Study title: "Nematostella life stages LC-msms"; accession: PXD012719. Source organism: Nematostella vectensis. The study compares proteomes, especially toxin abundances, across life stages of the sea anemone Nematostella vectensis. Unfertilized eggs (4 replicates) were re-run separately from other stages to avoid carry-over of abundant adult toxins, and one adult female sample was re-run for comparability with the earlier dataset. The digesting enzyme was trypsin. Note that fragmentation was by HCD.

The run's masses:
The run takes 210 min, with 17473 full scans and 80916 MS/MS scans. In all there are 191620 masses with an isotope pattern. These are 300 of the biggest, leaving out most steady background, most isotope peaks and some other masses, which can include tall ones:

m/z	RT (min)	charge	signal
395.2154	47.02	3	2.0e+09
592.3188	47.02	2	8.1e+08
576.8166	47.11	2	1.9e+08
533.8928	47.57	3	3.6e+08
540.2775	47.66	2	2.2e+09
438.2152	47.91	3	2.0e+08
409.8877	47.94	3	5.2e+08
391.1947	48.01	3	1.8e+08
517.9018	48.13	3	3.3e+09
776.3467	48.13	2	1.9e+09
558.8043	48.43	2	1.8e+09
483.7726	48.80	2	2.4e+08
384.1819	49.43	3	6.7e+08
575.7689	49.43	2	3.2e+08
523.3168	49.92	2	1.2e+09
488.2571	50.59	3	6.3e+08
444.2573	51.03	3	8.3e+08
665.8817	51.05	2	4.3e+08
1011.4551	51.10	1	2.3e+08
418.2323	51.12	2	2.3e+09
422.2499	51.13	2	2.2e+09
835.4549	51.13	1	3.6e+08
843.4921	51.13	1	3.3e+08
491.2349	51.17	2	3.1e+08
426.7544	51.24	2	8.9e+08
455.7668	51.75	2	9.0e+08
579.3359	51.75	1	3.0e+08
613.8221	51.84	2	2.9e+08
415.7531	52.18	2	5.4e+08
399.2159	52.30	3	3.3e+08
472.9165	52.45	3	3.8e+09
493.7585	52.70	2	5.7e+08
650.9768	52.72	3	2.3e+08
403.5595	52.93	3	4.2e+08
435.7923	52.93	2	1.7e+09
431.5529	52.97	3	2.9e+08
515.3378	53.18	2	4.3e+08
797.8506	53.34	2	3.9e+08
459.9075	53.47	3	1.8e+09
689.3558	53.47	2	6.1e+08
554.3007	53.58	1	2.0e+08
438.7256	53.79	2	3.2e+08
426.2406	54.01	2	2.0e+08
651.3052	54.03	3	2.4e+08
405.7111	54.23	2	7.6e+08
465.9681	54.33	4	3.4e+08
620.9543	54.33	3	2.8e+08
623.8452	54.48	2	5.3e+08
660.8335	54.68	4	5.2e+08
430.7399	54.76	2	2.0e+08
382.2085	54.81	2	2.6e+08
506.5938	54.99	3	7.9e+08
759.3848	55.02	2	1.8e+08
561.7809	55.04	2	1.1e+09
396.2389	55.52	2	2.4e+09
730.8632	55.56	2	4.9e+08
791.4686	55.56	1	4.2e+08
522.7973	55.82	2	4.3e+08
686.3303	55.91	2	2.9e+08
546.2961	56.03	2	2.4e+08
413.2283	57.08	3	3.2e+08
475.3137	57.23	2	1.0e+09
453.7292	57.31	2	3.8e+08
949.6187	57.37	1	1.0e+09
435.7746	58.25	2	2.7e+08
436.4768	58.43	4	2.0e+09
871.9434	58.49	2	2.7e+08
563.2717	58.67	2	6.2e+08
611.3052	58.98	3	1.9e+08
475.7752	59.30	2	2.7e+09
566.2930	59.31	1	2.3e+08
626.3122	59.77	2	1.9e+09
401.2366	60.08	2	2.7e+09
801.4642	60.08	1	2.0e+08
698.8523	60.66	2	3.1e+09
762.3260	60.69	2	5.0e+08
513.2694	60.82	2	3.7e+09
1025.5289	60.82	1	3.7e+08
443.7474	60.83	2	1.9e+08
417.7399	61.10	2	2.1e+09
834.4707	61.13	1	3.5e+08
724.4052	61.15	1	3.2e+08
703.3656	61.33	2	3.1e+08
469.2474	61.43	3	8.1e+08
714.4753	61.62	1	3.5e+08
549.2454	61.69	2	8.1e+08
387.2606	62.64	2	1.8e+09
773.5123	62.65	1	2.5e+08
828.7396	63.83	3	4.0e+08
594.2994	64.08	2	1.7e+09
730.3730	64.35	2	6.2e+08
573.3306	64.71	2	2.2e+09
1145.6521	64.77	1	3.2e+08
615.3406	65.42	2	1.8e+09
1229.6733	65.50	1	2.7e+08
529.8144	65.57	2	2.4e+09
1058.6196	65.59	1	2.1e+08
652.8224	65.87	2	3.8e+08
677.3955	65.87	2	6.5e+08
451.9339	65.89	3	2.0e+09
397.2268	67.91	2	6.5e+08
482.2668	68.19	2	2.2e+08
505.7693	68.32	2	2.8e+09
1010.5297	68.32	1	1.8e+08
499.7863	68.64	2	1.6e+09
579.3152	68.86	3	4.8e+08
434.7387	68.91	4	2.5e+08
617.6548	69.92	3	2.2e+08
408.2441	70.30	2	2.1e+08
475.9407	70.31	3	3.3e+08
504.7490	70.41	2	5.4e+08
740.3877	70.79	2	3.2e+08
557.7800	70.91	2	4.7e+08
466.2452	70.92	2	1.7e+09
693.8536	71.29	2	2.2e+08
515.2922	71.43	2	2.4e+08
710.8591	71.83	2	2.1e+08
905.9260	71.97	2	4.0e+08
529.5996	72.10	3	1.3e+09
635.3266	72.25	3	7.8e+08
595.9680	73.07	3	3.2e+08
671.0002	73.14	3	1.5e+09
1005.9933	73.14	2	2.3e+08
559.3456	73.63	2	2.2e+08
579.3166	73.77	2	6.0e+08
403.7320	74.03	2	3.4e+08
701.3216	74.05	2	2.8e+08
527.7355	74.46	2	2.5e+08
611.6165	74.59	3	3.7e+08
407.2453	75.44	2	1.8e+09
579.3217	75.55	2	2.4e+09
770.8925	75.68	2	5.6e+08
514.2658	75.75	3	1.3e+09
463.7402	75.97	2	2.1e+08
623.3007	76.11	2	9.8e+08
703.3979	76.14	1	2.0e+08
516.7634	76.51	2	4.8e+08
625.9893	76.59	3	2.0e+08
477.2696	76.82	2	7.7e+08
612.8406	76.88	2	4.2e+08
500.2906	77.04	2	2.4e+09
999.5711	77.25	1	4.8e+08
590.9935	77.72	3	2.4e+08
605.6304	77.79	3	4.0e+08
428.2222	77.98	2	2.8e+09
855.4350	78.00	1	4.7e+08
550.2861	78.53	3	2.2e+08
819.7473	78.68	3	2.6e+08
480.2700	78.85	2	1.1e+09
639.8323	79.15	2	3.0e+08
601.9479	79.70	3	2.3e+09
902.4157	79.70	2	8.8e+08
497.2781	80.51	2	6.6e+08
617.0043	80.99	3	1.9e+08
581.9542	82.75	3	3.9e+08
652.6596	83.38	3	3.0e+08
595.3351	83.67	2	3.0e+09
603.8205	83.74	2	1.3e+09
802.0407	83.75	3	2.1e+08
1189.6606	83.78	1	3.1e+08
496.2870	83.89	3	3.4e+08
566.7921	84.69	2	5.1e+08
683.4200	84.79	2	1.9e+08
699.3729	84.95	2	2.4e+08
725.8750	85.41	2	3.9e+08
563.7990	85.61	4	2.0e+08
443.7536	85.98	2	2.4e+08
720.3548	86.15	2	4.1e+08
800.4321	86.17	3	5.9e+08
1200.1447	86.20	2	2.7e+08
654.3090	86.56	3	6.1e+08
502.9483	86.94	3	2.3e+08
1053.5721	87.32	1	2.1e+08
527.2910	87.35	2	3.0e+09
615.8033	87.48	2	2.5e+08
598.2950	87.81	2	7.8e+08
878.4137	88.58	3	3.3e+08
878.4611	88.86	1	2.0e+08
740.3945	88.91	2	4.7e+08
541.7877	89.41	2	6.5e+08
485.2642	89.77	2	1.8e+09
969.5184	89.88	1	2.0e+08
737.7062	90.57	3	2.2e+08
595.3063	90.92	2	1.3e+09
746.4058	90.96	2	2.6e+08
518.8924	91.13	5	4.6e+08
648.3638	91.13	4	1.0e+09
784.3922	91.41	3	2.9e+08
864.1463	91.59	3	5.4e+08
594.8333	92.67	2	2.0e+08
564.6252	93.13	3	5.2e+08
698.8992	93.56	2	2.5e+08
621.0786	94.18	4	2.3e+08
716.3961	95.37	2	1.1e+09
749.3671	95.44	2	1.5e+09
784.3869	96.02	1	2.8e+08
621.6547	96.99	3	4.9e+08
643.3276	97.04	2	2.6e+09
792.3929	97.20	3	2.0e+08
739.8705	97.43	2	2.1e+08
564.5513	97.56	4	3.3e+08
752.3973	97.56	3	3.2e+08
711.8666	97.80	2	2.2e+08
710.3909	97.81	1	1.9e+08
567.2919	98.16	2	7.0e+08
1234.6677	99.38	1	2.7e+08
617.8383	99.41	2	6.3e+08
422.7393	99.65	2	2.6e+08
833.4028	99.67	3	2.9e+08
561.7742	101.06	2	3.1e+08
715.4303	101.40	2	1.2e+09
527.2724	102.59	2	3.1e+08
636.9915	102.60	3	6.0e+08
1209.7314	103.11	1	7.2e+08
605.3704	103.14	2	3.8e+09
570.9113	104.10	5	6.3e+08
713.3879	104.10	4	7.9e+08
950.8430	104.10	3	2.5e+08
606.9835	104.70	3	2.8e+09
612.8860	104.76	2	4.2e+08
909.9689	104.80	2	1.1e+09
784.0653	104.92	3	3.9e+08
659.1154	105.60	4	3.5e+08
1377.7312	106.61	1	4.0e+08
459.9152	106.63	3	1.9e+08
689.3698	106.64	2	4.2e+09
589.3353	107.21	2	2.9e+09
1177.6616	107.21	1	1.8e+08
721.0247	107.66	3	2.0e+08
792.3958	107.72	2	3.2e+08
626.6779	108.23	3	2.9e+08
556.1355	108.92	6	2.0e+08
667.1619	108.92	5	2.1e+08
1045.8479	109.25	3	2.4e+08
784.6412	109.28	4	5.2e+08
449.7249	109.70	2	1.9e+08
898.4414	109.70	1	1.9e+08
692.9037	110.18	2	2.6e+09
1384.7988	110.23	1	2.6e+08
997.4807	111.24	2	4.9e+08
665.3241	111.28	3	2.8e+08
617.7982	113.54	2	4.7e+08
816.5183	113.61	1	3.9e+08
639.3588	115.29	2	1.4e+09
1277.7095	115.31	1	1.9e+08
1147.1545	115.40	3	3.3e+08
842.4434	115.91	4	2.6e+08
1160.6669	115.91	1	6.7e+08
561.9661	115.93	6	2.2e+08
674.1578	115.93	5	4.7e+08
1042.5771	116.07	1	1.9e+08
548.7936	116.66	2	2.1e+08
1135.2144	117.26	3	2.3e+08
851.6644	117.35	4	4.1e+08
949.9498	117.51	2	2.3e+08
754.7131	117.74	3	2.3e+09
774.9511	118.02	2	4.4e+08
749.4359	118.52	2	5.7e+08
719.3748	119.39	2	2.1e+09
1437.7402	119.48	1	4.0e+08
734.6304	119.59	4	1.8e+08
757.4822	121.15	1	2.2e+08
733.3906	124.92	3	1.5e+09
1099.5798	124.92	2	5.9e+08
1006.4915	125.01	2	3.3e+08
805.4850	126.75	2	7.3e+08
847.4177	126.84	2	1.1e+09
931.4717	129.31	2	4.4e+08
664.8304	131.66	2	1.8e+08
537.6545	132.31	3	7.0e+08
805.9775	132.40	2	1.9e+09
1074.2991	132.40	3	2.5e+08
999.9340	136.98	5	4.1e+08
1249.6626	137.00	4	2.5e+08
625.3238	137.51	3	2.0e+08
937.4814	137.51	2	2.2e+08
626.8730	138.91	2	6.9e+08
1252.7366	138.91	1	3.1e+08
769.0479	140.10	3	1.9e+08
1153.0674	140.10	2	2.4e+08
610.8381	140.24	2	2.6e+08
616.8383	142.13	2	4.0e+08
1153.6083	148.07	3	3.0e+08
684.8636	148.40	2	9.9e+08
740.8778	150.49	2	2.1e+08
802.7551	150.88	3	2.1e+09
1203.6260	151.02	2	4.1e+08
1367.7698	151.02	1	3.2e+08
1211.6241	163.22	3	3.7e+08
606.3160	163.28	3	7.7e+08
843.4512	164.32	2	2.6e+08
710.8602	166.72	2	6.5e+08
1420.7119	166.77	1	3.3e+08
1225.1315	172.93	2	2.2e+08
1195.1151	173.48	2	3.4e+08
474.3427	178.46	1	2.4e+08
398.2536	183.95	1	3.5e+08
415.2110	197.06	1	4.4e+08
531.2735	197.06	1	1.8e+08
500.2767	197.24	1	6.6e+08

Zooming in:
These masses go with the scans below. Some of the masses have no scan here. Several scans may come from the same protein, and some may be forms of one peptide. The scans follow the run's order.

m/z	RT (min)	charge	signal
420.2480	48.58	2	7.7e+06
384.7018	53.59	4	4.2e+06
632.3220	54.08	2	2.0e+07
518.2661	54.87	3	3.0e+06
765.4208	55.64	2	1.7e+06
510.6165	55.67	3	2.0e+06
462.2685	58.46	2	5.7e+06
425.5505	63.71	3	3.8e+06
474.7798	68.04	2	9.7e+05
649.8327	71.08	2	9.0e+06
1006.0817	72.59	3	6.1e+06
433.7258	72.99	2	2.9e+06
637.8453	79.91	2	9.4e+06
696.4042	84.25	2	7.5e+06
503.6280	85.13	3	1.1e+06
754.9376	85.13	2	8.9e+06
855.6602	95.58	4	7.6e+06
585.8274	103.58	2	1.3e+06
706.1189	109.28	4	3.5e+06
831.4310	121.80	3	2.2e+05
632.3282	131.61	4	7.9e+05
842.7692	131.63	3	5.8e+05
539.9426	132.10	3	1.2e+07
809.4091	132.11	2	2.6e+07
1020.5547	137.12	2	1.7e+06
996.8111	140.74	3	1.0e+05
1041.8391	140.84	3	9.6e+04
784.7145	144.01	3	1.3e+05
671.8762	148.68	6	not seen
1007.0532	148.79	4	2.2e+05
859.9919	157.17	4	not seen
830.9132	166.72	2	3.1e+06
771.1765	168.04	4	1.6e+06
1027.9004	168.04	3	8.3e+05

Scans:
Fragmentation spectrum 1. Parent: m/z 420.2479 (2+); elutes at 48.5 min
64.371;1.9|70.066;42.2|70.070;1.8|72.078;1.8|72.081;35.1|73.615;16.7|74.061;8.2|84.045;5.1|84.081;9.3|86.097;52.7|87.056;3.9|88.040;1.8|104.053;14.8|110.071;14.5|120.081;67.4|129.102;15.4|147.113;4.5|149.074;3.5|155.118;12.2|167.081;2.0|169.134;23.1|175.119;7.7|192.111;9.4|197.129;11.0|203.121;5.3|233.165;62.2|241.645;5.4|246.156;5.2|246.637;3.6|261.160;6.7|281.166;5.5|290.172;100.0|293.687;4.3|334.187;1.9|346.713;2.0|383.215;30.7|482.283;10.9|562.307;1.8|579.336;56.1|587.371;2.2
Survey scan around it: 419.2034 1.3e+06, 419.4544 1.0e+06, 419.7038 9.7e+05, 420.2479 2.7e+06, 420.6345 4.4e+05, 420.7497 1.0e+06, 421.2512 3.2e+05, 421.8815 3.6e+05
What each peak is: no assignments
Peptide candidates: unidentified

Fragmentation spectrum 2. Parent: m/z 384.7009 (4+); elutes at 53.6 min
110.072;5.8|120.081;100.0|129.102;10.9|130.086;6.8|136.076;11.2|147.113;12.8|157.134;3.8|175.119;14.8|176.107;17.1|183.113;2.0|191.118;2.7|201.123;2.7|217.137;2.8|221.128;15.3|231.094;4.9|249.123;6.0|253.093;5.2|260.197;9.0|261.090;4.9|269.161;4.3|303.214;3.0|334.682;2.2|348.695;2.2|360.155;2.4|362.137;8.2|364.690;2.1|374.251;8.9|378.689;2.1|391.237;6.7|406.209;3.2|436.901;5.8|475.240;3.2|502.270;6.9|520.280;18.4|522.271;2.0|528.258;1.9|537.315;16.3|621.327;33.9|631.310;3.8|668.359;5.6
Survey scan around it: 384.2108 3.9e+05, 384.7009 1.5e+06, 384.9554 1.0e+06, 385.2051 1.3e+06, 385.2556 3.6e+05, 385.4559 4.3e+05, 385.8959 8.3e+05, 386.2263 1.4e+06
What each peak is: no assignments
Peptide candidates: no confident match

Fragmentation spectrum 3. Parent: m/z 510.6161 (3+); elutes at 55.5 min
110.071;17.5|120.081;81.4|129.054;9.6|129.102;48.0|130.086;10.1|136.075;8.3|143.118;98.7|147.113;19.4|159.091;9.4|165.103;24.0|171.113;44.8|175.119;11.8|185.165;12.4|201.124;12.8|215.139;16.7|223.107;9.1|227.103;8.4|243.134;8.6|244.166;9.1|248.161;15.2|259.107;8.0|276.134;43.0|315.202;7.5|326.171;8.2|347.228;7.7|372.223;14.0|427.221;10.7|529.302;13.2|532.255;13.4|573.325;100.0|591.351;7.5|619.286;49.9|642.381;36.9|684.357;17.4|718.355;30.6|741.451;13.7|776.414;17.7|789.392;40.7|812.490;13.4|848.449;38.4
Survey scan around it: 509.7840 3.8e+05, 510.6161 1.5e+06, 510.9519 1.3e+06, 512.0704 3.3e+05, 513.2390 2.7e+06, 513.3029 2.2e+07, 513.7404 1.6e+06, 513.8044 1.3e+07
What each peak is: 147.11 is y1 +K; 315.20 is y3 +PA; 372.22 is y4 +G; 532.26 is y5 +C[+57.0215]; 619.29 is y6 +S; 718.36 is y7 +V; 789.39 is y8 +A; 529.30 is b5; 642.38 is b6 +I; 741.45 is b7 +V; 812.49 is b8 +A; 129.10 is y1-H2O; 130.09 is y1-NH3; 201.12 is y2-NH3
Peptide candidates: {"KIASEIVAVSC[+57.0215]GPAK": "99%"}

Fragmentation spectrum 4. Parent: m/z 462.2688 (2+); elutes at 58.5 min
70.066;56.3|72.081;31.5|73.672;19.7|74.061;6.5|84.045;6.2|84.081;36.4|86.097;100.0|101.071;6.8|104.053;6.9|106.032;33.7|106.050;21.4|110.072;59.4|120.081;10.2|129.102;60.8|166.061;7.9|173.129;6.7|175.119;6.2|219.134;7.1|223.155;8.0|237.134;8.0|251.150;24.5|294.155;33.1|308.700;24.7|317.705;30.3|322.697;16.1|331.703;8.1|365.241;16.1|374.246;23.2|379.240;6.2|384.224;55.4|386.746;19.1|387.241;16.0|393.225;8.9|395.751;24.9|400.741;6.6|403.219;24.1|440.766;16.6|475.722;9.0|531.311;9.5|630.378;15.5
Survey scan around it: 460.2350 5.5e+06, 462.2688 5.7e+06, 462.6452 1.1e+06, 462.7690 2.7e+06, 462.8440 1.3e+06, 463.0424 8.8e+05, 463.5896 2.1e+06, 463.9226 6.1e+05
What each peak is: 531.31 is y5; 630.38 is y6 +V; 384.22 is y7++ +H; 294.16 is b3 +GVH; 393.23 is b4 +V; 331.70 is b7++ +VLG; 322.70 is b7-H2O++; 129.10 is a2; 237.13 is VH internal; 72.08 is immonium V; 84.08 is immonium K-NH3; 86.10 is immonium L/I; 110.07 is immonium H
Peptide candidates: {"GVHVVLGDK": "98%"}

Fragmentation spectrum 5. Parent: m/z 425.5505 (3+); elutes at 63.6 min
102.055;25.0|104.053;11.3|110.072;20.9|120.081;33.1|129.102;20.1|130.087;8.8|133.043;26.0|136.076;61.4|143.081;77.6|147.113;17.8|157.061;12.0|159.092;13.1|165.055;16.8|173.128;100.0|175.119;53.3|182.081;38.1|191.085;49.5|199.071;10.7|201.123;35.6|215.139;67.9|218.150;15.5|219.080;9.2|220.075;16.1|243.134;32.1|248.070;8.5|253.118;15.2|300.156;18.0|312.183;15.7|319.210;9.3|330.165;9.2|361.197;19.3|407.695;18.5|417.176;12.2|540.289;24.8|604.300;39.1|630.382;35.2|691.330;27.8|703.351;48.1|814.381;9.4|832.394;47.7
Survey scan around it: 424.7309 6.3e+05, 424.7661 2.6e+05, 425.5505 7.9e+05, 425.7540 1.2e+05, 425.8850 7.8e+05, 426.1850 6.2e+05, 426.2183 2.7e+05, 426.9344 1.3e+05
What each peak is: 175.12 is y1 +R; 540.29 is y4 +DLH; 703.35 is y5 +Y; 832.39 is y6 +E; 243.13 is b2 +IE; 330.17 is b3 +S; 814.38 is y6-H2O; 407.70 is y6-H2O++; 215.14 is a2; 102.06 is immonium E; 110.07 is immonium H; 136.08 is immonium Y
Peptide candidates: {"IESLEYDLHR": "99%"}

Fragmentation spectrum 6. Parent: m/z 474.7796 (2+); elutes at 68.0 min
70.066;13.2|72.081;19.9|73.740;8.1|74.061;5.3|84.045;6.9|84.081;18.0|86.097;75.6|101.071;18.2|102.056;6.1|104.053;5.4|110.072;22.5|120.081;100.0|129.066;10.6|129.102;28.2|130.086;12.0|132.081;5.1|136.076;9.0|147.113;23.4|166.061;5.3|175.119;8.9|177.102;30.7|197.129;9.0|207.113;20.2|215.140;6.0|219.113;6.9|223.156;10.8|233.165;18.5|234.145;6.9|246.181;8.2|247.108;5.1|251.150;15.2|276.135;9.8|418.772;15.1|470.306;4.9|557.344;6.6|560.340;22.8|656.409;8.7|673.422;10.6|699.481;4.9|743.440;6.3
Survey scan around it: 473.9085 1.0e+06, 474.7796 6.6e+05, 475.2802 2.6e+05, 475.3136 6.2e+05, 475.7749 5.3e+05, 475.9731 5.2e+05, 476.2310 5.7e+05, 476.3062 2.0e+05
What each peak is: 147.11 is y1 +K; 246.18 is y2 +V; 560.34 is y5 +TNV; 673.42 is y6 +I; 129.07 is b2 +GA; 276.14 is b3 +F; 129.10 is y1-H2O; 130.09 is y1-NH3; 101.07 is a2; 197.13 is IT-H2O internal; 215.14 is IT internal; 219.11 is AF internal; 72.08 is immonium V; 74.06 is immonium T; 84.08 is immonium K-NH3; 86.10 is immonium L/I; 120.08 is immonium F
Peptide candidates: {"GAFITNVVK": "99%"}

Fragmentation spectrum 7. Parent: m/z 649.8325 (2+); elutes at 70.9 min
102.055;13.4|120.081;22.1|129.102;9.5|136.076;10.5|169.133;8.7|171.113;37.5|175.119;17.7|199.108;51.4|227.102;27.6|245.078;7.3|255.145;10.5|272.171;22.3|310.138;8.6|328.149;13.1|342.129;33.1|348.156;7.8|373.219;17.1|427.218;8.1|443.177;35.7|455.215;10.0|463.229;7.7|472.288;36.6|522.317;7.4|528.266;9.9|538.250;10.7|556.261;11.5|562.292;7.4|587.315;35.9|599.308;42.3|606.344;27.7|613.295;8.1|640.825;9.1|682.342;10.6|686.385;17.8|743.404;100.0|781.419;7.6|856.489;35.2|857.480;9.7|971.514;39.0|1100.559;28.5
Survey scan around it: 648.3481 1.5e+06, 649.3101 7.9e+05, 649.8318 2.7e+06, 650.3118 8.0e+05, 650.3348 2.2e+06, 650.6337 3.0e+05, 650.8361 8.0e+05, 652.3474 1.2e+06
What each peak is: 175.12 is y1 +R; 272.17 is y2 +P; 373.22 is y3 +T; 472.29 is y4 +V; 587.32 is y5 +D; 686.39 is y6 +V; 743.40 is y7 +G; 856.49 is y8 +L; 971.51 is y9 +D; 1100.56 is y10 +E; 599.31 is y11++ +P; 199.11 is b2 +TP; 328.15 is b3 +E; 443.18 is b4 +D; 556.26 is b5 +L; 255.15 is y2-NH3; 310.14 is b3-H2O; 538.25 is b5-H2O; 171.11 is a2; 528.27 is a5; 640.83 is precursor-H2O++; 227.10 is PE internal; 245.08 is ED internal; 342.13 is PED internal; 455.22 is PEDL internal; 102.06 is immonium E
Peptide candidates: {"TPEDLGVDVTPR": "99%"}

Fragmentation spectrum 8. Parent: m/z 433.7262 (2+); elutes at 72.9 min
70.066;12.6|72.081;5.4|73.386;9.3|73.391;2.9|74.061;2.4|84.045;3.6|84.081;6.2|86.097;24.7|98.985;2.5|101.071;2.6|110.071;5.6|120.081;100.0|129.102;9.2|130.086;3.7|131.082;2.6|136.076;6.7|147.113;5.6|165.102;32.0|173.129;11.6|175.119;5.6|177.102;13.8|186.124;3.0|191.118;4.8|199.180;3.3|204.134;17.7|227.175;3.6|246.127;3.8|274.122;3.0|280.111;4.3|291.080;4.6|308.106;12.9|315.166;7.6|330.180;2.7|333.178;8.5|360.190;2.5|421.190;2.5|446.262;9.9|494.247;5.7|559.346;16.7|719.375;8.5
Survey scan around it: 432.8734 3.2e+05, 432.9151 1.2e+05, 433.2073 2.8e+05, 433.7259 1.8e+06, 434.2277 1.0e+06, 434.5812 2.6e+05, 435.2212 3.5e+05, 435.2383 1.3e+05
What each peak is: 147.11 is y1 +K; 204.13 is y2 +G; 333.18 is y3 +E; 446.26 is y4 +L; 559.35 is y5 +L; 719.38 is y6 +C[+57.0215]; 360.19 is y6++; 308.11 is b2 +FC[+57.0215]; 421.19 is b3 +L; 129.10 is y1-H2O; 130.09 is y1-NH3; 186.12 is y2-H2O; 315.17 is y3-H2O; 280.11 is a2; 199.18 is LL-CO internal; 227.18 is LL internal; 246.13 is C[+57.0215]L-CO internal; 274.12 is C[+57.0215]L internal; 84.05 is immonium E-H2O; 84.08 is immonium K-NH3; 86.10 is immonium L/I; 120.08 is immonium F
Peptide candidates: {"FC[+57.0215]LLEGK": "99%"}

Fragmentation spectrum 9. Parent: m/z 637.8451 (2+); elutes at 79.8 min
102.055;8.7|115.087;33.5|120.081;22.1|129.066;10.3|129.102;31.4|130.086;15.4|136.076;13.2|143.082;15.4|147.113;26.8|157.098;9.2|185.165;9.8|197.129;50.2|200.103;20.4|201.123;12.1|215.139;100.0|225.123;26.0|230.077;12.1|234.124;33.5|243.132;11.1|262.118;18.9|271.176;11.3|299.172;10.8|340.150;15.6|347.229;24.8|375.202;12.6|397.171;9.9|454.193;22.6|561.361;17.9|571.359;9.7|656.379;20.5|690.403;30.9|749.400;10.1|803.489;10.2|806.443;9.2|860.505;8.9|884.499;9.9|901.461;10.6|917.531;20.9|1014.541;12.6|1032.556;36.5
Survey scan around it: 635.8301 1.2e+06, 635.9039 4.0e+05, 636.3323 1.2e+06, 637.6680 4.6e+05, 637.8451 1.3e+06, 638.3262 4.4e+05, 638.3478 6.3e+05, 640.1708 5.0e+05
What each peak is: 147.11 is y1 +K; 347.23 is y3 +TV; 561.36 is y5 +TI; 690.40 is y6 +E; 803.49 is y7 +L; 860.51 is y8 +G; 917.53 is y9 +G; 1032.56 is y10 +D; 243.13 is b2 +EI; 129.10 is y1-H2O; 130.09 is y1-NH3; 1014.54 is y10-H2O; 225.12 is b2-H2O; 340.15 is b3-H2O; 397.17 is b4-H2O; 454.19 is b5-H2O; 102.06 is a1; 215.14 is a2; 201.12 is TV internal; 230.08 is DGG internal
Peptide candidates: {"EIDGGLETITVK": "99%"}

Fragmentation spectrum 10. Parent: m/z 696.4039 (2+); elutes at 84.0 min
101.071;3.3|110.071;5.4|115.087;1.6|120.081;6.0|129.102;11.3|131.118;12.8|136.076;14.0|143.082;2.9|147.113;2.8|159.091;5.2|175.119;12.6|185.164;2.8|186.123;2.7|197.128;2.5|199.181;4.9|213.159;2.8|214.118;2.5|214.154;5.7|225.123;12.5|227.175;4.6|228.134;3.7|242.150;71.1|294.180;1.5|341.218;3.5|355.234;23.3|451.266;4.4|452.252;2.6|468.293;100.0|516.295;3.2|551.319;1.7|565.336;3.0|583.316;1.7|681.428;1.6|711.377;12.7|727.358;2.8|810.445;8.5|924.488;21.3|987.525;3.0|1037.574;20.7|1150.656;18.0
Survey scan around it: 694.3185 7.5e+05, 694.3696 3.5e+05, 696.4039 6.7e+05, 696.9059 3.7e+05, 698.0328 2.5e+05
What each peak is: 175.12 is y1 +R; 468.29 is y4 +PPV; 583.32 is y5 +D; 711.38 is y6 +Q; 810.45 is y7 +V; 924.49 is y8 +N; 1037.57 is y9 +L; 1150.66 is y10 +I; 242.15 is b2 +IQ; 355.23 is b3 +I; 681.43 is b6 +LNV; 451.27 is y4-NH3; 225.12 is b2-NH3; 565.34 is b5-NH3; 214.15 is a2; 186.12 is NV-CO internal; 197.13 is PV internal; 199.18 is IL-CO internal; 214.12 is NV internal; 227.18 is IL internal; 228.13 is LN internal; 294.18 is PPV internal; 341.22 is ILN internal; 101.07 is immonium Q
Peptide candidates: {"IQILNVQDPPVR": "99%"}

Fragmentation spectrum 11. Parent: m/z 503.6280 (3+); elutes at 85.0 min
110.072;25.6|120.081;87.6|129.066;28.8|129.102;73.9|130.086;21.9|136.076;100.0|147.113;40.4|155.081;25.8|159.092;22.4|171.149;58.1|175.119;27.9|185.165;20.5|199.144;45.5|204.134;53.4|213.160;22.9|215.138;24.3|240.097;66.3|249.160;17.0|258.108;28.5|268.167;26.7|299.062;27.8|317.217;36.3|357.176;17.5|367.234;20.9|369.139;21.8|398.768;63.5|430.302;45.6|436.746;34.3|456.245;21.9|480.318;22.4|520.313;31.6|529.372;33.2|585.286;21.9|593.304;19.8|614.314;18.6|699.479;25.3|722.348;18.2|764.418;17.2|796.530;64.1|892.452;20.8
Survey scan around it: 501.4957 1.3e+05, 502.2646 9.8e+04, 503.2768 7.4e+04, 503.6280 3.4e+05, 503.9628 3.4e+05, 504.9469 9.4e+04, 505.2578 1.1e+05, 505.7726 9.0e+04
What each peak is: 147.11 is y1 +K; 204.13 is y2 +G; 317.22 is y3 +L; 430.30 is y4 +I; 529.37 is y5 +V; 699.48 is y7 +GL; 796.53 is y8 +P; 398.77 is y8++; 199.14 is b2 +VV; 456.25 is b4 +EQ; 585.29 is b5 +E; 129.10 is y1-H2O; 130.09 is y1-NH3; 171.15 is a2; 268.17 is PGL internal; 357.18 is VEQ internal; 367.23 is PGLV internal; 480.32 is PGLVI internal
Peptide candidates: {"VVEQEQPGLVILGK": "99%"}

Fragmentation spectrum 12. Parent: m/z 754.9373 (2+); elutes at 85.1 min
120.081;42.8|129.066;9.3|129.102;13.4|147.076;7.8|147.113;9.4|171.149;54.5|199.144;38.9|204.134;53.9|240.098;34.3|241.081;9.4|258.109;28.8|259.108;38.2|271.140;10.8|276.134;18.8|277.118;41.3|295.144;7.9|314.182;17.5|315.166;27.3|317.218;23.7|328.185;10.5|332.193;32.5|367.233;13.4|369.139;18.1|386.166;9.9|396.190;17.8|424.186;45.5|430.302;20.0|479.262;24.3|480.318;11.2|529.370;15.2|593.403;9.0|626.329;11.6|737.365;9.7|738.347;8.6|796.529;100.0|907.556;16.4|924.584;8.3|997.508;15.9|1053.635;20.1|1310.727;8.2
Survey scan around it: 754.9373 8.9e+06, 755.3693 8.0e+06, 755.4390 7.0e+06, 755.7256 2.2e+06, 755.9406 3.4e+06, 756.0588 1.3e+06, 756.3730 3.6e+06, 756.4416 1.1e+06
The same neutral mass as scan 11, at another charge and at about the same time. Shared peaks include that scan's b2, y1, y2, y3, y4, y5 and y8.
What each peak is: 147.11 is y1 +K; 204.13 is y2 +G; 317.22 is y3 +L; 430.30 is y4 +I; 529.37 is y5 +V; 796.53 is y8 +PGL; 924.58 is y9 +Q; 1053.64 is y10 +E; 1310.73 is y12 +EQ; 199.14 is b2 +VV; 328.19 is b3 +E; 129.10 is y1-H2O; 907.56 is y9-NH3; 171.15 is a2; 240.10 is EQ-H2O internal; 258.11 is EQ internal; 367.23 is PGLV internal; 386.17 is QEQ internal; 480.32 is PGLVI internal; 593.40 is PGLVIL internal
Peptide candidates: {"VVEQEQPGLVILGK": "99%"}

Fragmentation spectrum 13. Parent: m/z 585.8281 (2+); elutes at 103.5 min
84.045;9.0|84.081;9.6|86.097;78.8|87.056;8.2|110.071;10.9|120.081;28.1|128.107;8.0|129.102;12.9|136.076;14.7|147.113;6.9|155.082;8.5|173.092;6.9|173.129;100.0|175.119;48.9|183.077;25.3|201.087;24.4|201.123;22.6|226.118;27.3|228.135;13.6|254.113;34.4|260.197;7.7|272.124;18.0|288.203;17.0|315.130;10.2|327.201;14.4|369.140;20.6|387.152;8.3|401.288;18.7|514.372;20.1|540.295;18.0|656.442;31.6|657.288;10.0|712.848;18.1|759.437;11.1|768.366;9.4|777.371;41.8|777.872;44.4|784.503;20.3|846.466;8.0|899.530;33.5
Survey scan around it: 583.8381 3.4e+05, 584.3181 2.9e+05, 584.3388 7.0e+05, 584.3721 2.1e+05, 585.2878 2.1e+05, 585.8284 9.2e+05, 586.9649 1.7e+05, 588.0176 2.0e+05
What each peak is: 175.12 is y1 +R; 288.20 is y2 +L; 401.29 is y3 +L; 514.37 is y4 +L; 656.44 is y6 +AA; 784.50 is y7 +Q; 899.53 is y8 +D; 201.09 is b2 +[+42.0106]-GT; 272.12 is b3 +A; 387.15 is b4 +D; 657.29 is b7 +QAA; 183.08 is b2-H2O; 254.11 is b3-H2O; 369.14 is b4-H2O; 173.09 is a2; 315.13 is ADQ internal; 84.05 is immonium Q-NH3; 86.10 is immonium L/I
Peptide candidates: {"[+42.0106]-GTADQAALLLR": "99%"}

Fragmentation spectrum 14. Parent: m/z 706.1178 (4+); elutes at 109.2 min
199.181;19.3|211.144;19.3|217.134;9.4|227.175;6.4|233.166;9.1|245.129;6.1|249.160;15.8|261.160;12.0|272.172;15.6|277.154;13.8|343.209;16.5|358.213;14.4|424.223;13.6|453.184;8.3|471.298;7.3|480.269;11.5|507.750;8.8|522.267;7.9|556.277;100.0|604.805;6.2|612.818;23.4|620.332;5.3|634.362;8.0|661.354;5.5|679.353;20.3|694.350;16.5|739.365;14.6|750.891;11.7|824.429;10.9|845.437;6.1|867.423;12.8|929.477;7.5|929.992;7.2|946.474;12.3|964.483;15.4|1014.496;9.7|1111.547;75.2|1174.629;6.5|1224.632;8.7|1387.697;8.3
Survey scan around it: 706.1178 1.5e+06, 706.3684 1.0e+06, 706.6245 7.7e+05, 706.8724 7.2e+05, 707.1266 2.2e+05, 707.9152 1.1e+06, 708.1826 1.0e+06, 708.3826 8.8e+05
What each peak is: 272.17 is y2 +PR; 343.21 is y3 +A; 480.27 is y4 +H; 739.37 is y6 +C[+57.0215]V; 867.42 is y7 +Q; 1014.50 is y8 +F; 507.75 is y8++; 1111.55 is y9 +P; 556.28 is y9++; 1224.63 is y10 +L; 612.82 is y10++; 1387.70 is y11 +Y; 694.35 is y11++; 750.89 is y12++ +L; 824.43 is y13++ +F; 227.18 is b2 +II; 679.35 is b6; 964.48 is b9 +PST; 1174.63 is b11 +PL; 661.35 is b12++ +F; 845.44 is b8-H2O; 946.47 is b9-H2O; 522.27 is b10-H2O++; 199.18 is a2; 211.14 is PL internal; 217.13 is PF-CO internal; 233.17 is LF-CO internal; 245.13 is PF internal; 249.16 is LY-CO internal; 261.16 is LF internal; 277.15 is LY internal; 358.21 is PLF internal; 424.22 is FLY internal; 453.18 is SNHN internal; 471.30 is PLFL internal; 634.36 is PLFLY internal
Peptide candidates: {"IISNHNPSTPLFLYLPFQC[+57.0215]VHAPR": "99%"}

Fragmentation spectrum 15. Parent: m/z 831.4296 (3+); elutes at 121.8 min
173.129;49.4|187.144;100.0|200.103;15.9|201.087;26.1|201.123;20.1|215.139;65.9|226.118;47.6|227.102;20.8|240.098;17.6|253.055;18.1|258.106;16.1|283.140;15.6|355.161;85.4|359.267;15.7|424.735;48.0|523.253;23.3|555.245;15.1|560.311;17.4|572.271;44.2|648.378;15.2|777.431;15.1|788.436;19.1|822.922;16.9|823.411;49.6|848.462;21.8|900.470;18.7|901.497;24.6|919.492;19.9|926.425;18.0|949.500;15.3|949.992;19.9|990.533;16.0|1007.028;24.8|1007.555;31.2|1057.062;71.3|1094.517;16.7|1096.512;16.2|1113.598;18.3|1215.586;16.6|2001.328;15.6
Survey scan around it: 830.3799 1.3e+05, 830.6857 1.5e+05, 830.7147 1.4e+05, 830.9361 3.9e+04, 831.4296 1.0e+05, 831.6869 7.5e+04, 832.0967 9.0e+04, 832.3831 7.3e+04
What each peak is: 359.27 is y3 +LVK; 788.44 is y6 +NEW; 901.50 is y7 +L; 822.92 is y14++; 648.38 is b6; 777.43 is b7 +E; 848.46 is b8 +A; 424.74 is b8++; 919.49 is b9 +A; 990.53 is b10 +A
Peptide candidates: {"HGQVLLEAAAESQEQLNEWLVK": "90%"}

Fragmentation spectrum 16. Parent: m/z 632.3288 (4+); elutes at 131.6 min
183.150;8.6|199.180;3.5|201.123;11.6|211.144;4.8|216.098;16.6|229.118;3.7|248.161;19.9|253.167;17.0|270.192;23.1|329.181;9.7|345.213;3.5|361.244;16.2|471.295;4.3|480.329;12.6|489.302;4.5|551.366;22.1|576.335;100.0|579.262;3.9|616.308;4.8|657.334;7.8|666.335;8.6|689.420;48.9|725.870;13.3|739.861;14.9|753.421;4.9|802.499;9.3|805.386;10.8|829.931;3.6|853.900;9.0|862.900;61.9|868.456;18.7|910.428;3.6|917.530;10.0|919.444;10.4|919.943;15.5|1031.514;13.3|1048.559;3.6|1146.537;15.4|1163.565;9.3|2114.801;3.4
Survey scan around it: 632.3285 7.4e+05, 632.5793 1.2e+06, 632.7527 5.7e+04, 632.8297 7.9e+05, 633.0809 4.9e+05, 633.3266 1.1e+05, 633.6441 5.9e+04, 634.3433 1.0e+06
What each peak is: 248.16 is y2 +TK; 361.24 is y3 +L; 489.30 is y4 +Q; 576.34 is y5 +S; 689.42 is y6 +L; 345.21 is y6++; 802.50 is y7 +L; 917.53 is y8 +D; 1048.56 is y9 +M; 829.93 is y14++; 270.19 is b2 +LR; 480.33 is b4 +PL; 551.37 is b5 +A; 753.42 is b7 +SD; 868.46 is b8 +D; 1031.51 is b9 +Y; 1146.54 is b10 +N[+0.9840]; 666.34 is b12++ +KG; 739.86 is b13++ +F; 805.39 is b14++ +M; 862.90 is b15++ +D; 919.44 is b16++ +L; 471.30 is y4-H2O; 253.17 is b2-NH3; 657.33 is b12-H2O++; 853.90 is b15-H2O++; 910.43 is b16-H2O++; 183.15 is PL-CO internal; 201.12 is LS internal; 211.14 is PL internal; 216.10 is SQ internal; 229.12 is DL internal; 329.18 is LSQ internal; 919.94 is b16++ 13C
Peptide candidates: {"LRPLASDDYN[+0.9840]KGFMDLLSQLTK": "99%"}

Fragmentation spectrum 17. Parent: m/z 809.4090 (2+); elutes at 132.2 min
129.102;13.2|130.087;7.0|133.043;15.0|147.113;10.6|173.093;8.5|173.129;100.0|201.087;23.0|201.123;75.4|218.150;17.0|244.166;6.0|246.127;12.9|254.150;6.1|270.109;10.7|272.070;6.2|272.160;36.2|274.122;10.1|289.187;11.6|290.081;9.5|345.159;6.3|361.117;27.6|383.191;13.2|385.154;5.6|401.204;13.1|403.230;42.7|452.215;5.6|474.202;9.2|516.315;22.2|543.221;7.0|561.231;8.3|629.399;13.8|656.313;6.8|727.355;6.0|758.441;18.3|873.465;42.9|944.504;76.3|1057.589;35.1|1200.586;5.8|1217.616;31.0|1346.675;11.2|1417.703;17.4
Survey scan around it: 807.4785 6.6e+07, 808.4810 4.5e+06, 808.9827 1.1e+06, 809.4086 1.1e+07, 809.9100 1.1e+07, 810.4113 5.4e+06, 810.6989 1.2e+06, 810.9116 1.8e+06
What each peak is: 147.11 is y1 +K; 218.15 is y2 +A; 289.19 is y3 +A; 403.23 is y4 +N; 516.32 is y5 +I; 629.40 is y6 +L; 758.44 is y7 +E; 873.47 is y8 +D; 944.50 is y9 +A; 1057.59 is y10 +L; 1217.62 is y11 +C[+57.0215]; 1417.70 is y13 +AE; 201.12 is b2 +SI; 272.16 is b3 +A; 401.20 is b4 +E; 561.23 is b5 +C[+57.0215]; 129.10 is y1-H2O; 130.09 is y1-NH3; 1200.59 is y11-NH3; 254.15 is b3-H2O; 383.19 is b4-H2O; 543.22 is b5-H2O; 656.31 is b6-H2O; 173.13 is a2; 244.17 is a3; 173.09 is AE-CO internal; 201.09 is AE internal; 246.13 is C[+57.0215]L-CO internal; 272.07 is EC[+57.0215]-H2O internal; 274.12 is C[+57.0215]L internal; 290.08 is EC[+57.0215] internal; 345.16 is C[+57.0215]LA internal; 361.12 is AEC[+57.0215] internal; 474.20 is IAEC[+57.0215] internal; 133.04 is immonium C(cam)
Peptide candidates: {"SIAEC[+57.0215]LADELINAAK": "99%"}

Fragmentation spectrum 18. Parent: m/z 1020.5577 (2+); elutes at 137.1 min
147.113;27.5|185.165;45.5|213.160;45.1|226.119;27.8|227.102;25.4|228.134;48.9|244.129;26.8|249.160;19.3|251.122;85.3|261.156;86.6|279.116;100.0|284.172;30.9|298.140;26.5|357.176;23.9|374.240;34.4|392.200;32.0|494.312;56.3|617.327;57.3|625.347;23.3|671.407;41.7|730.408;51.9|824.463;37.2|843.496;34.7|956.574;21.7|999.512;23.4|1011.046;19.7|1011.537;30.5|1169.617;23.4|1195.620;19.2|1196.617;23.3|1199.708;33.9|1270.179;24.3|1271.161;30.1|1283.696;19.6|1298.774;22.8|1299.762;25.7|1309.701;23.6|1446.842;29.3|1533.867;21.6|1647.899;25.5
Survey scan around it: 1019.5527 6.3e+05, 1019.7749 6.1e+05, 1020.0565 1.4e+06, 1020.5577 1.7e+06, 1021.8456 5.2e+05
What each peak is: no assignments
Peptide candidates: unidentified

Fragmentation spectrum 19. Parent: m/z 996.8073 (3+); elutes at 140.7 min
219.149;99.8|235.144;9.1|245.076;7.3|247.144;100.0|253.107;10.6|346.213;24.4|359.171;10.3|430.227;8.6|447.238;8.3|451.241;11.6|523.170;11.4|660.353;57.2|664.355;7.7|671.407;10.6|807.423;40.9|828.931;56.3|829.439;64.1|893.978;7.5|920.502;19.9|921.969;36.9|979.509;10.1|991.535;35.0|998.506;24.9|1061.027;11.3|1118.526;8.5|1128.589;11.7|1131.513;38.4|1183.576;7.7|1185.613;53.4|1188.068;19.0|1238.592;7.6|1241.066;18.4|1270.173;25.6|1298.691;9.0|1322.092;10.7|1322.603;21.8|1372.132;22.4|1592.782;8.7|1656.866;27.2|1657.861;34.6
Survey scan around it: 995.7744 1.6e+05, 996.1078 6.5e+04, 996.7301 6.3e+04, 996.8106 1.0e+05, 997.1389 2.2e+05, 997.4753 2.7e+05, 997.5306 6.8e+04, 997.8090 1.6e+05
What each peak is: 660.35 is y6; 807.42 is y7 +F; 920.50 is y8 +I; 991.54 is y9 +A; 1128.59 is y10 +H; 1185.61 is y11 +G; 1298.69 is y12 +I; 1656.87 is y15 +PNF; 828.93 is y15++; 921.97 is y17++ +GE; 1061.03 is y19++ +MF; 1118.53 is y20++ +D; 1322.09 is y23++ +YDE; 247.14 is b2 +FV; 346.21 is b3 +V; 219.15 is a2; 245.08 is DE internal; 359.17 is PNF internal; 523.17 is YDED internal; 829.44 is y15++ 13C; 1322.60 is y23++ 13C; 1657.86 is y15 13C
Peptide candidates: {"FVVYDEDMFGEPNFIGHAIFPMGSLR": "99%"}

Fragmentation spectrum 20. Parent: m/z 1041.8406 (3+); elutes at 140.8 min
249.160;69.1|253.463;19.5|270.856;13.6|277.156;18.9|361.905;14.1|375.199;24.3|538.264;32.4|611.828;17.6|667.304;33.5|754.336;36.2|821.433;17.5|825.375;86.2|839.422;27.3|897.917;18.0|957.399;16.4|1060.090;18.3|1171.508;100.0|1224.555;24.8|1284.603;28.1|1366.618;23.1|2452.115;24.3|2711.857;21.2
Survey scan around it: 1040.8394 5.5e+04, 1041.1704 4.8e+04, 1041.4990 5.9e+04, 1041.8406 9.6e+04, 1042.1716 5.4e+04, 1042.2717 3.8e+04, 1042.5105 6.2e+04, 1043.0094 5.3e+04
What each peak is: 375.20 is y3 +AER; 538.26 is y4 +Y; 667.30 is y5 +E; 754.34 is y6 +S; 825.38 is y7 +A; 1171.51 is y10 +SQM; 1284.60 is y11 +I; 839.42 is b9
Peptide candidates: {"EGALSPNAVGSIVGLQSEEISQMASEYAER isolated at M+1": "90%"}

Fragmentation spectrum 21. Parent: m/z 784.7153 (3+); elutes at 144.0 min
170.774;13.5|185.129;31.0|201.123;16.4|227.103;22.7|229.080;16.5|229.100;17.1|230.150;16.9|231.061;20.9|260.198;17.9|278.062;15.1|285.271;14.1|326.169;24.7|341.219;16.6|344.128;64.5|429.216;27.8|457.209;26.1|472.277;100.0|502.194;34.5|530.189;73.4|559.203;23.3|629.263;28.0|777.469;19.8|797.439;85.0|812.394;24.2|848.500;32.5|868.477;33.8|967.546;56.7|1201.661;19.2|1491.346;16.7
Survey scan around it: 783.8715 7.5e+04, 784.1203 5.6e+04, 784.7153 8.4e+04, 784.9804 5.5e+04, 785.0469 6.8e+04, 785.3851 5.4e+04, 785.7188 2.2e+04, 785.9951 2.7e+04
What each peak is: 260.20 is y2 +IK; 472.28 is y4 +PD; 797.44 is y7 +PEV; 868.48 is y8 +A; 967.55 is y9 +V; 229.08 is b2 +[+42.0106]-AD; 530.19 is b4 +DW; 629.26 is b5 +V; 502.19 is a4; 227.10 is PE internal; 231.06 is DD internal; 326.17 is PEV internal; 341.22 is AAVV internal
Peptide candidates: {"[+42.0106]-ADDWVVDDDAAAVVAPEVPDIK": "90%"}

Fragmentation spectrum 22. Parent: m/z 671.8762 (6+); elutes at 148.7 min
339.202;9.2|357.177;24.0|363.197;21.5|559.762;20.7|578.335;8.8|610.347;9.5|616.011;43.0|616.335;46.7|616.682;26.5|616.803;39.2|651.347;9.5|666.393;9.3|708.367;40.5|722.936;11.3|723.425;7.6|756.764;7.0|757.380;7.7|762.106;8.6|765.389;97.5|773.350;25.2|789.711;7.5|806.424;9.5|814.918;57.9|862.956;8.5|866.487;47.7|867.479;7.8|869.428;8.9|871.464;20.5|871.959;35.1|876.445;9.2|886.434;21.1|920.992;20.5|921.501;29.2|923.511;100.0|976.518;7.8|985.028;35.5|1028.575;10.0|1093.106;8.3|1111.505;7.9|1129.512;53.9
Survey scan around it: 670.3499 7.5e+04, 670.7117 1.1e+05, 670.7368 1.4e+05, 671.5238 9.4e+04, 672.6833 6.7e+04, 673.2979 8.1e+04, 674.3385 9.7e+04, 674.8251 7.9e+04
What each peak is: 363.20 is y3 +STR; 559.76 is y10++; 708.37 is y13++ +AII; 765.39 is y14++ +N; 814.92 is y15++ +V; 871.46 is y16++ +L; 920.99 is y17++ +V; 985.03 is y18++ +Q; 666.39 is b11++; 722.94 is b12++ +L; 866.49 is b15++ +TGE; 923.51 is b16++ +N; 616.01 is b16+++; 1028.58 is b18++ +PL; 862.96 is y16-NH3++; 976.52 is y18-NH3++; 339.20 is PLQ internal; 871.96 is y16++ 13C; 921.50 is y17++ 13C
Peptide candidates: {"IIKHSFEIIHLLTGENPLQVLVNAIINSGPREDSTR isolated at M+2": "90%"}

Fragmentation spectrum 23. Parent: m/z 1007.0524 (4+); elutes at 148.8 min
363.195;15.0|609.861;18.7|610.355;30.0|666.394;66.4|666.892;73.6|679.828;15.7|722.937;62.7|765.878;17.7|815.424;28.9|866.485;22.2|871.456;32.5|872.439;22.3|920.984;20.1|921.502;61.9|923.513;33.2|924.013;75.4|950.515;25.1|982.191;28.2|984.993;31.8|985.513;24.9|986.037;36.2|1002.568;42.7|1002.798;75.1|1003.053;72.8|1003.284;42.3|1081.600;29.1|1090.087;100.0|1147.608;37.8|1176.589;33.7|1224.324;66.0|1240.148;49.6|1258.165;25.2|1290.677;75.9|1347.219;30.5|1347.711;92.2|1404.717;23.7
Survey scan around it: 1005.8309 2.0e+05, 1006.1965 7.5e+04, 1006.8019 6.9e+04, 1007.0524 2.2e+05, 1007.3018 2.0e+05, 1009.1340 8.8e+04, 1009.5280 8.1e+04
What each peak is: 363.20 is y3 +STR; 871.46 is y16++; 920.98 is y17++ +V; 1090.09 is y20++ +PLQ; 1240.15 is y23++ +GEN; 1290.68 is y24++ +T; 1347.22 is y25++ +L; 609.86 is b10++; 666.39 is b11++ +L; 722.94 is b12++ +L; 866.49 is b15++ +TGE; 923.51 is b16++ +N; 1081.60 is y20-NH3++; 1002.57 is precursor-NH3++++; 666.89 is b11++ 13C; 924.01 is b16++ 13C; 1347.71 is y25++ 13C
Peptide candidates: {"IIKHSFEIIHLLTGENPLQVLVNAIINSGPREDSTR isolated at M+1": "40%", "IIKHSFEIIHLLTGENPLQVLVNAIIN[+0.9840]SGPREDSTR": "20%", "IIKHSFEIIHLLTGENPLQVLVN[+0.9840]AIINSGPREDSTR": "15%"}

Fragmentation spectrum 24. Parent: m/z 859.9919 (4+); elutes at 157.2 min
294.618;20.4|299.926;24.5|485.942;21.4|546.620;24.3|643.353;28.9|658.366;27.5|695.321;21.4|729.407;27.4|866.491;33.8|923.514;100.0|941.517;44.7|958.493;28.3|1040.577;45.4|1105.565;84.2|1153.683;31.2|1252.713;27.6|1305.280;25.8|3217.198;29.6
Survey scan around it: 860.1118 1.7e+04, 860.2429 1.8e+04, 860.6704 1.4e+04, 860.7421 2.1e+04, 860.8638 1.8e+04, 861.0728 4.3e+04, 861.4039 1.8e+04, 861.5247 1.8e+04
What each peak is: 643.35 is y6; 941.52 is y9 +NAI; 1040.58 is y10 +V; 866.49 is b15++; 923.51 is b16++ +N
Peptide candidates: {"IIKHSFEIIHLLTGENPLQVLVNAIINSGPR isolated at M+1": "60%"}

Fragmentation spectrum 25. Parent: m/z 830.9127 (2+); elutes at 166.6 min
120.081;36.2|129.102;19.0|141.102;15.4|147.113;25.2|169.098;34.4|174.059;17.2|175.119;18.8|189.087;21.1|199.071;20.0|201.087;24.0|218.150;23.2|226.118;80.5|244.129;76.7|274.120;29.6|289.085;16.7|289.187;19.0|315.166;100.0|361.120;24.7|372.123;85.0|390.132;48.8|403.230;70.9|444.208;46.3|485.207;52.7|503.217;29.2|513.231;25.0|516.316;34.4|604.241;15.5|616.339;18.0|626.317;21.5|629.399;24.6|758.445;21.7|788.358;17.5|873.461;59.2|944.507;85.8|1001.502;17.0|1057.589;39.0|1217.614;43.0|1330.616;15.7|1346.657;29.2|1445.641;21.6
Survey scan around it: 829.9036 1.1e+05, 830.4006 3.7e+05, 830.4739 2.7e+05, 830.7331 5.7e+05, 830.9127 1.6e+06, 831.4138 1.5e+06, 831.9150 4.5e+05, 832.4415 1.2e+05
Compared with scan 17, this peptide measures about 43.01 Da heavier. The peaks in common include scan 17's y4, y5, y6, y7, y8, y9, y10 and y11. Moved by the same mass: scan 17's b2 to 244.13, b3 to 315.17, b4 to 444.21, b5 to 604.24.
What each peak is: 147.11 is y1 +K; 218.15 is y2 +A; 289.19 is y3 +A; 403.23 is y4 +N; 516.32 is y5 +I; 629.40 is y6 +L; 758.45 is y7 +E; 873.46 is y8 +D; 944.51 is y9 +A; 1057.59 is y10 +L; 1217.61 is y11 +C[+57.0215]; 1346.66 is y12 +E; 244.13 is b2 +[+43.0058]-SI; 315.17 is b3 +A; 444.21 is b4 +E; 604.24 is b5 +C[+57.0215]; 788.36 is b7 +LA; 129.10 is y1-H2O; 226.12 is b2-H2O; 201.09 is AE internal; 274.12 is C[+57.0215]L internal; 361.12 is AEC[+57.0215] internal
Peptide candidates: {"[+43.0058]-SIAEC[+57.0215]LADELINAAK": "90%"}

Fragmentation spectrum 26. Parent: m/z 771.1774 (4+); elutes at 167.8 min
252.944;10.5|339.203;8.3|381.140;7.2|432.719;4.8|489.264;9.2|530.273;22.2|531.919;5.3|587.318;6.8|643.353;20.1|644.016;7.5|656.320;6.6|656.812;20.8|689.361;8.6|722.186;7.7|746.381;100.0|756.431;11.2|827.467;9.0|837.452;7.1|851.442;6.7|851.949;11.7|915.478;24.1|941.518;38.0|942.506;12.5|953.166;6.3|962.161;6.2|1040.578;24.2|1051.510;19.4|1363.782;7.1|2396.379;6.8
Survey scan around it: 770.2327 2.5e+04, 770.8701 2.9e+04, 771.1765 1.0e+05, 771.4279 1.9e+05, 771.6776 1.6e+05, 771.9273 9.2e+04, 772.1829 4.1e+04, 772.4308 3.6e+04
What each peak is: 530.27 is y5; 643.35 is y6 +I; 756.43 is y7 +I; 827.47 is y8 +A; 941.52 is y9 +N; 1040.58 is y10 +V; 432.72 is b7++; 489.26 is b8++ +L; 689.36 is b12++; 746.38 is b13++ +N; 851.44 is b15++ +PL; 915.48 is b16++ +Q; 1363.78 is y13-NH3; 587.32 is b10-H2O++; 339.20 is PLQ internal; 851.95 is b15++ 13C
Peptide candidates: {"HSFEIIHLLTGENPLQVLVNAIINSGPR": "90%"}

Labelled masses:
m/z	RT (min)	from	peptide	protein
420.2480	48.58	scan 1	unknown	-
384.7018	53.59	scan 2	unknown	-
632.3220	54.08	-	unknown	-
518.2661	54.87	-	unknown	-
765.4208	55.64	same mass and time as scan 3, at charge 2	KIASEIVAVSC[+57.0215]GPAK	Electron transfer flavoprotein subunit beta (A7SRQ1)
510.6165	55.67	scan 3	KIASEIVAVSC[+57.0215]GPAK	Electron transfer flavoprotein subunit beta (A7SRQ1)
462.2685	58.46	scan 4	GVHVVLGDK	Electron transfer flavoprotein subunit beta (A7SRQ1)
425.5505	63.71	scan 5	IESLEYDLHR	Uncharacterized protein (A7RM94)
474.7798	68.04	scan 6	GAFITNVVK	Phosphoinositide phospholipase C (A7SMY6)
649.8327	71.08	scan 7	TPEDLGVDVTPR	Electron transfer flavoprotein subunit beta (A7SRQ1)
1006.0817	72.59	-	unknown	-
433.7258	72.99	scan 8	FC[+57.0215]LLEGK	Glutathione S-transferase omega (A7SEA2)
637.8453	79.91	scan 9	EIDGGLETITVK	Electron transfer flavoprotein subunit beta (A7SRQ1)
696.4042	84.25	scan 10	IQILNVQDPPVR	Electron transfer flavoprotein subunit beta (A7SRQ1)
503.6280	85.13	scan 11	VVEQEQPGLVILGK	Electron transfer flavoprotein subunit beta (A7SRQ1)
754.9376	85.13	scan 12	VVEQEQPGLVILGK	Electron transfer flavoprotein subunit beta (A7SRQ1)
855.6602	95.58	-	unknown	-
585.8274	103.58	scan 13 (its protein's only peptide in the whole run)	[+42.0106]-GTADQAALLLR	E2 ubiquitin-conjugating enzyme (A7S8Q9) (rests on one peptide)
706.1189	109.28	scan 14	IISNHNPSTPLFLYLPFQC[+57.0215]VHAPR	Sulfatase N-terminal domain-containing protein (A7SZM0)
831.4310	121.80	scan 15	HGQVLLEAAAESQEQLNEWLVK	Phosphoinositide phospholipase C (A7SMY6)
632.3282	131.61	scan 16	LRPLASDDYN[+0.9840]KGFMDLLSQLTK	Glucosamine 6-phosphate N-acetyltransferase (A7S7U8)
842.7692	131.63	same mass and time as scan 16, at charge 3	LRPLASDDYN[+0.9840]KGFMDLLSQLTK	Glucosamine 6-phosphate N-acetyltransferase (A7S7U8)
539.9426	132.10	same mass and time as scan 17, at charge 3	SIAEC[+57.0215]LADELINAAK	Small ribosomal subunit protein uS7 domain-containing protein (A7RMZ3)
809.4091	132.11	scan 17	SIAEC[+57.0215]LADELINAAK	Small ribosomal subunit protein uS7 domain-containing protein (A7RMZ3)
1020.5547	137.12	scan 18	unknown	-
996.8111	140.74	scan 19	FVVYDEDMFGEPNFIGHAIFPMGSLR	Phosphoinositide phospholipase C (A7SMY6)
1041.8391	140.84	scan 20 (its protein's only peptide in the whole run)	EGALSPNAVGSIVGLQSEEISQMASEYAER isolated at M+1	Coiled-coil domain-containing protein 93 (A7RQW5) (rests on one peptide)
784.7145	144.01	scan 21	[+42.0106]-ADDWVVDDDAAAVVAPEVPDIK	Small ribosomal subunit protein uS7 domain-containing protein (A7RMZ3)
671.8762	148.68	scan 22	IIKHSFEIIHLLTGENPLQVLVNAIINSGPREDSTR isolated at M+2	Small ribosomal subunit protein uS7 domain-containing protein (A7RMZ3)
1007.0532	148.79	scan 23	IIKHSFEIIHLLTGENPLQVLVNAIINSGPREDSTR isolated at M+1 (only a guess)	Small ribosomal subunit protein uS7 domain-containing protein (A7RMZ3), if the peptide is right
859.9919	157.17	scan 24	IIKHSFEIIHLLTGENPLQVLVNAIINSGPR isolated at M+1 (uncertain)	Small ribosomal subunit protein uS7 domain-containing protein (A7RMZ3), if the peptide is right
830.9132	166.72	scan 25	[+43.0058]-SIAEC[+57.0215]LADELINAAK	Small ribosomal subunit protein uS7 domain-containing protein (A7RMZ3)
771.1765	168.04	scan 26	HSFEIIHLLTGENPLQVLVNAIINSGPR	Small ribosomal subunit protein uS7 domain-containing protein (A7RMZ3)
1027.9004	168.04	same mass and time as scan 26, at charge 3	HSFEIIHLLTGENPLQVLVNAIINSGPR	Small ribosomal subunit protein uS7 domain-containing protein (A7RMZ3)

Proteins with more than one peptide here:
- Scans 3, 4, 7, 9, 10, 11 and 12: 6 peptides of Electron transfer flavoprotein subunit beta (NEMVEDRAFT_v1g192806, A7SRQ1). These scans cover residues 56-70, 86-94, 111-124, 165-176 and 210-233 of its 255 residues.
- Scans 6, 15 and 19: 3 peptides of Phosphoinositide phospholipase C (NEMVEDRAFT_v1g124290, A7SMY6). These scans cover residues 264-272, 350-371 and 602-627 of its 659 residues.
- Scans 17, 21, 22, 25 and 26: 4 peptides of Small ribosomal subunit protein uS7 domain-containing protein (NEMVEDRAFT_v1g160743, A7RMZ3). These scans cover residues 2-23, 97-132 and 173-187 of its 209 residues. Scans 23 and 24 may belong here too.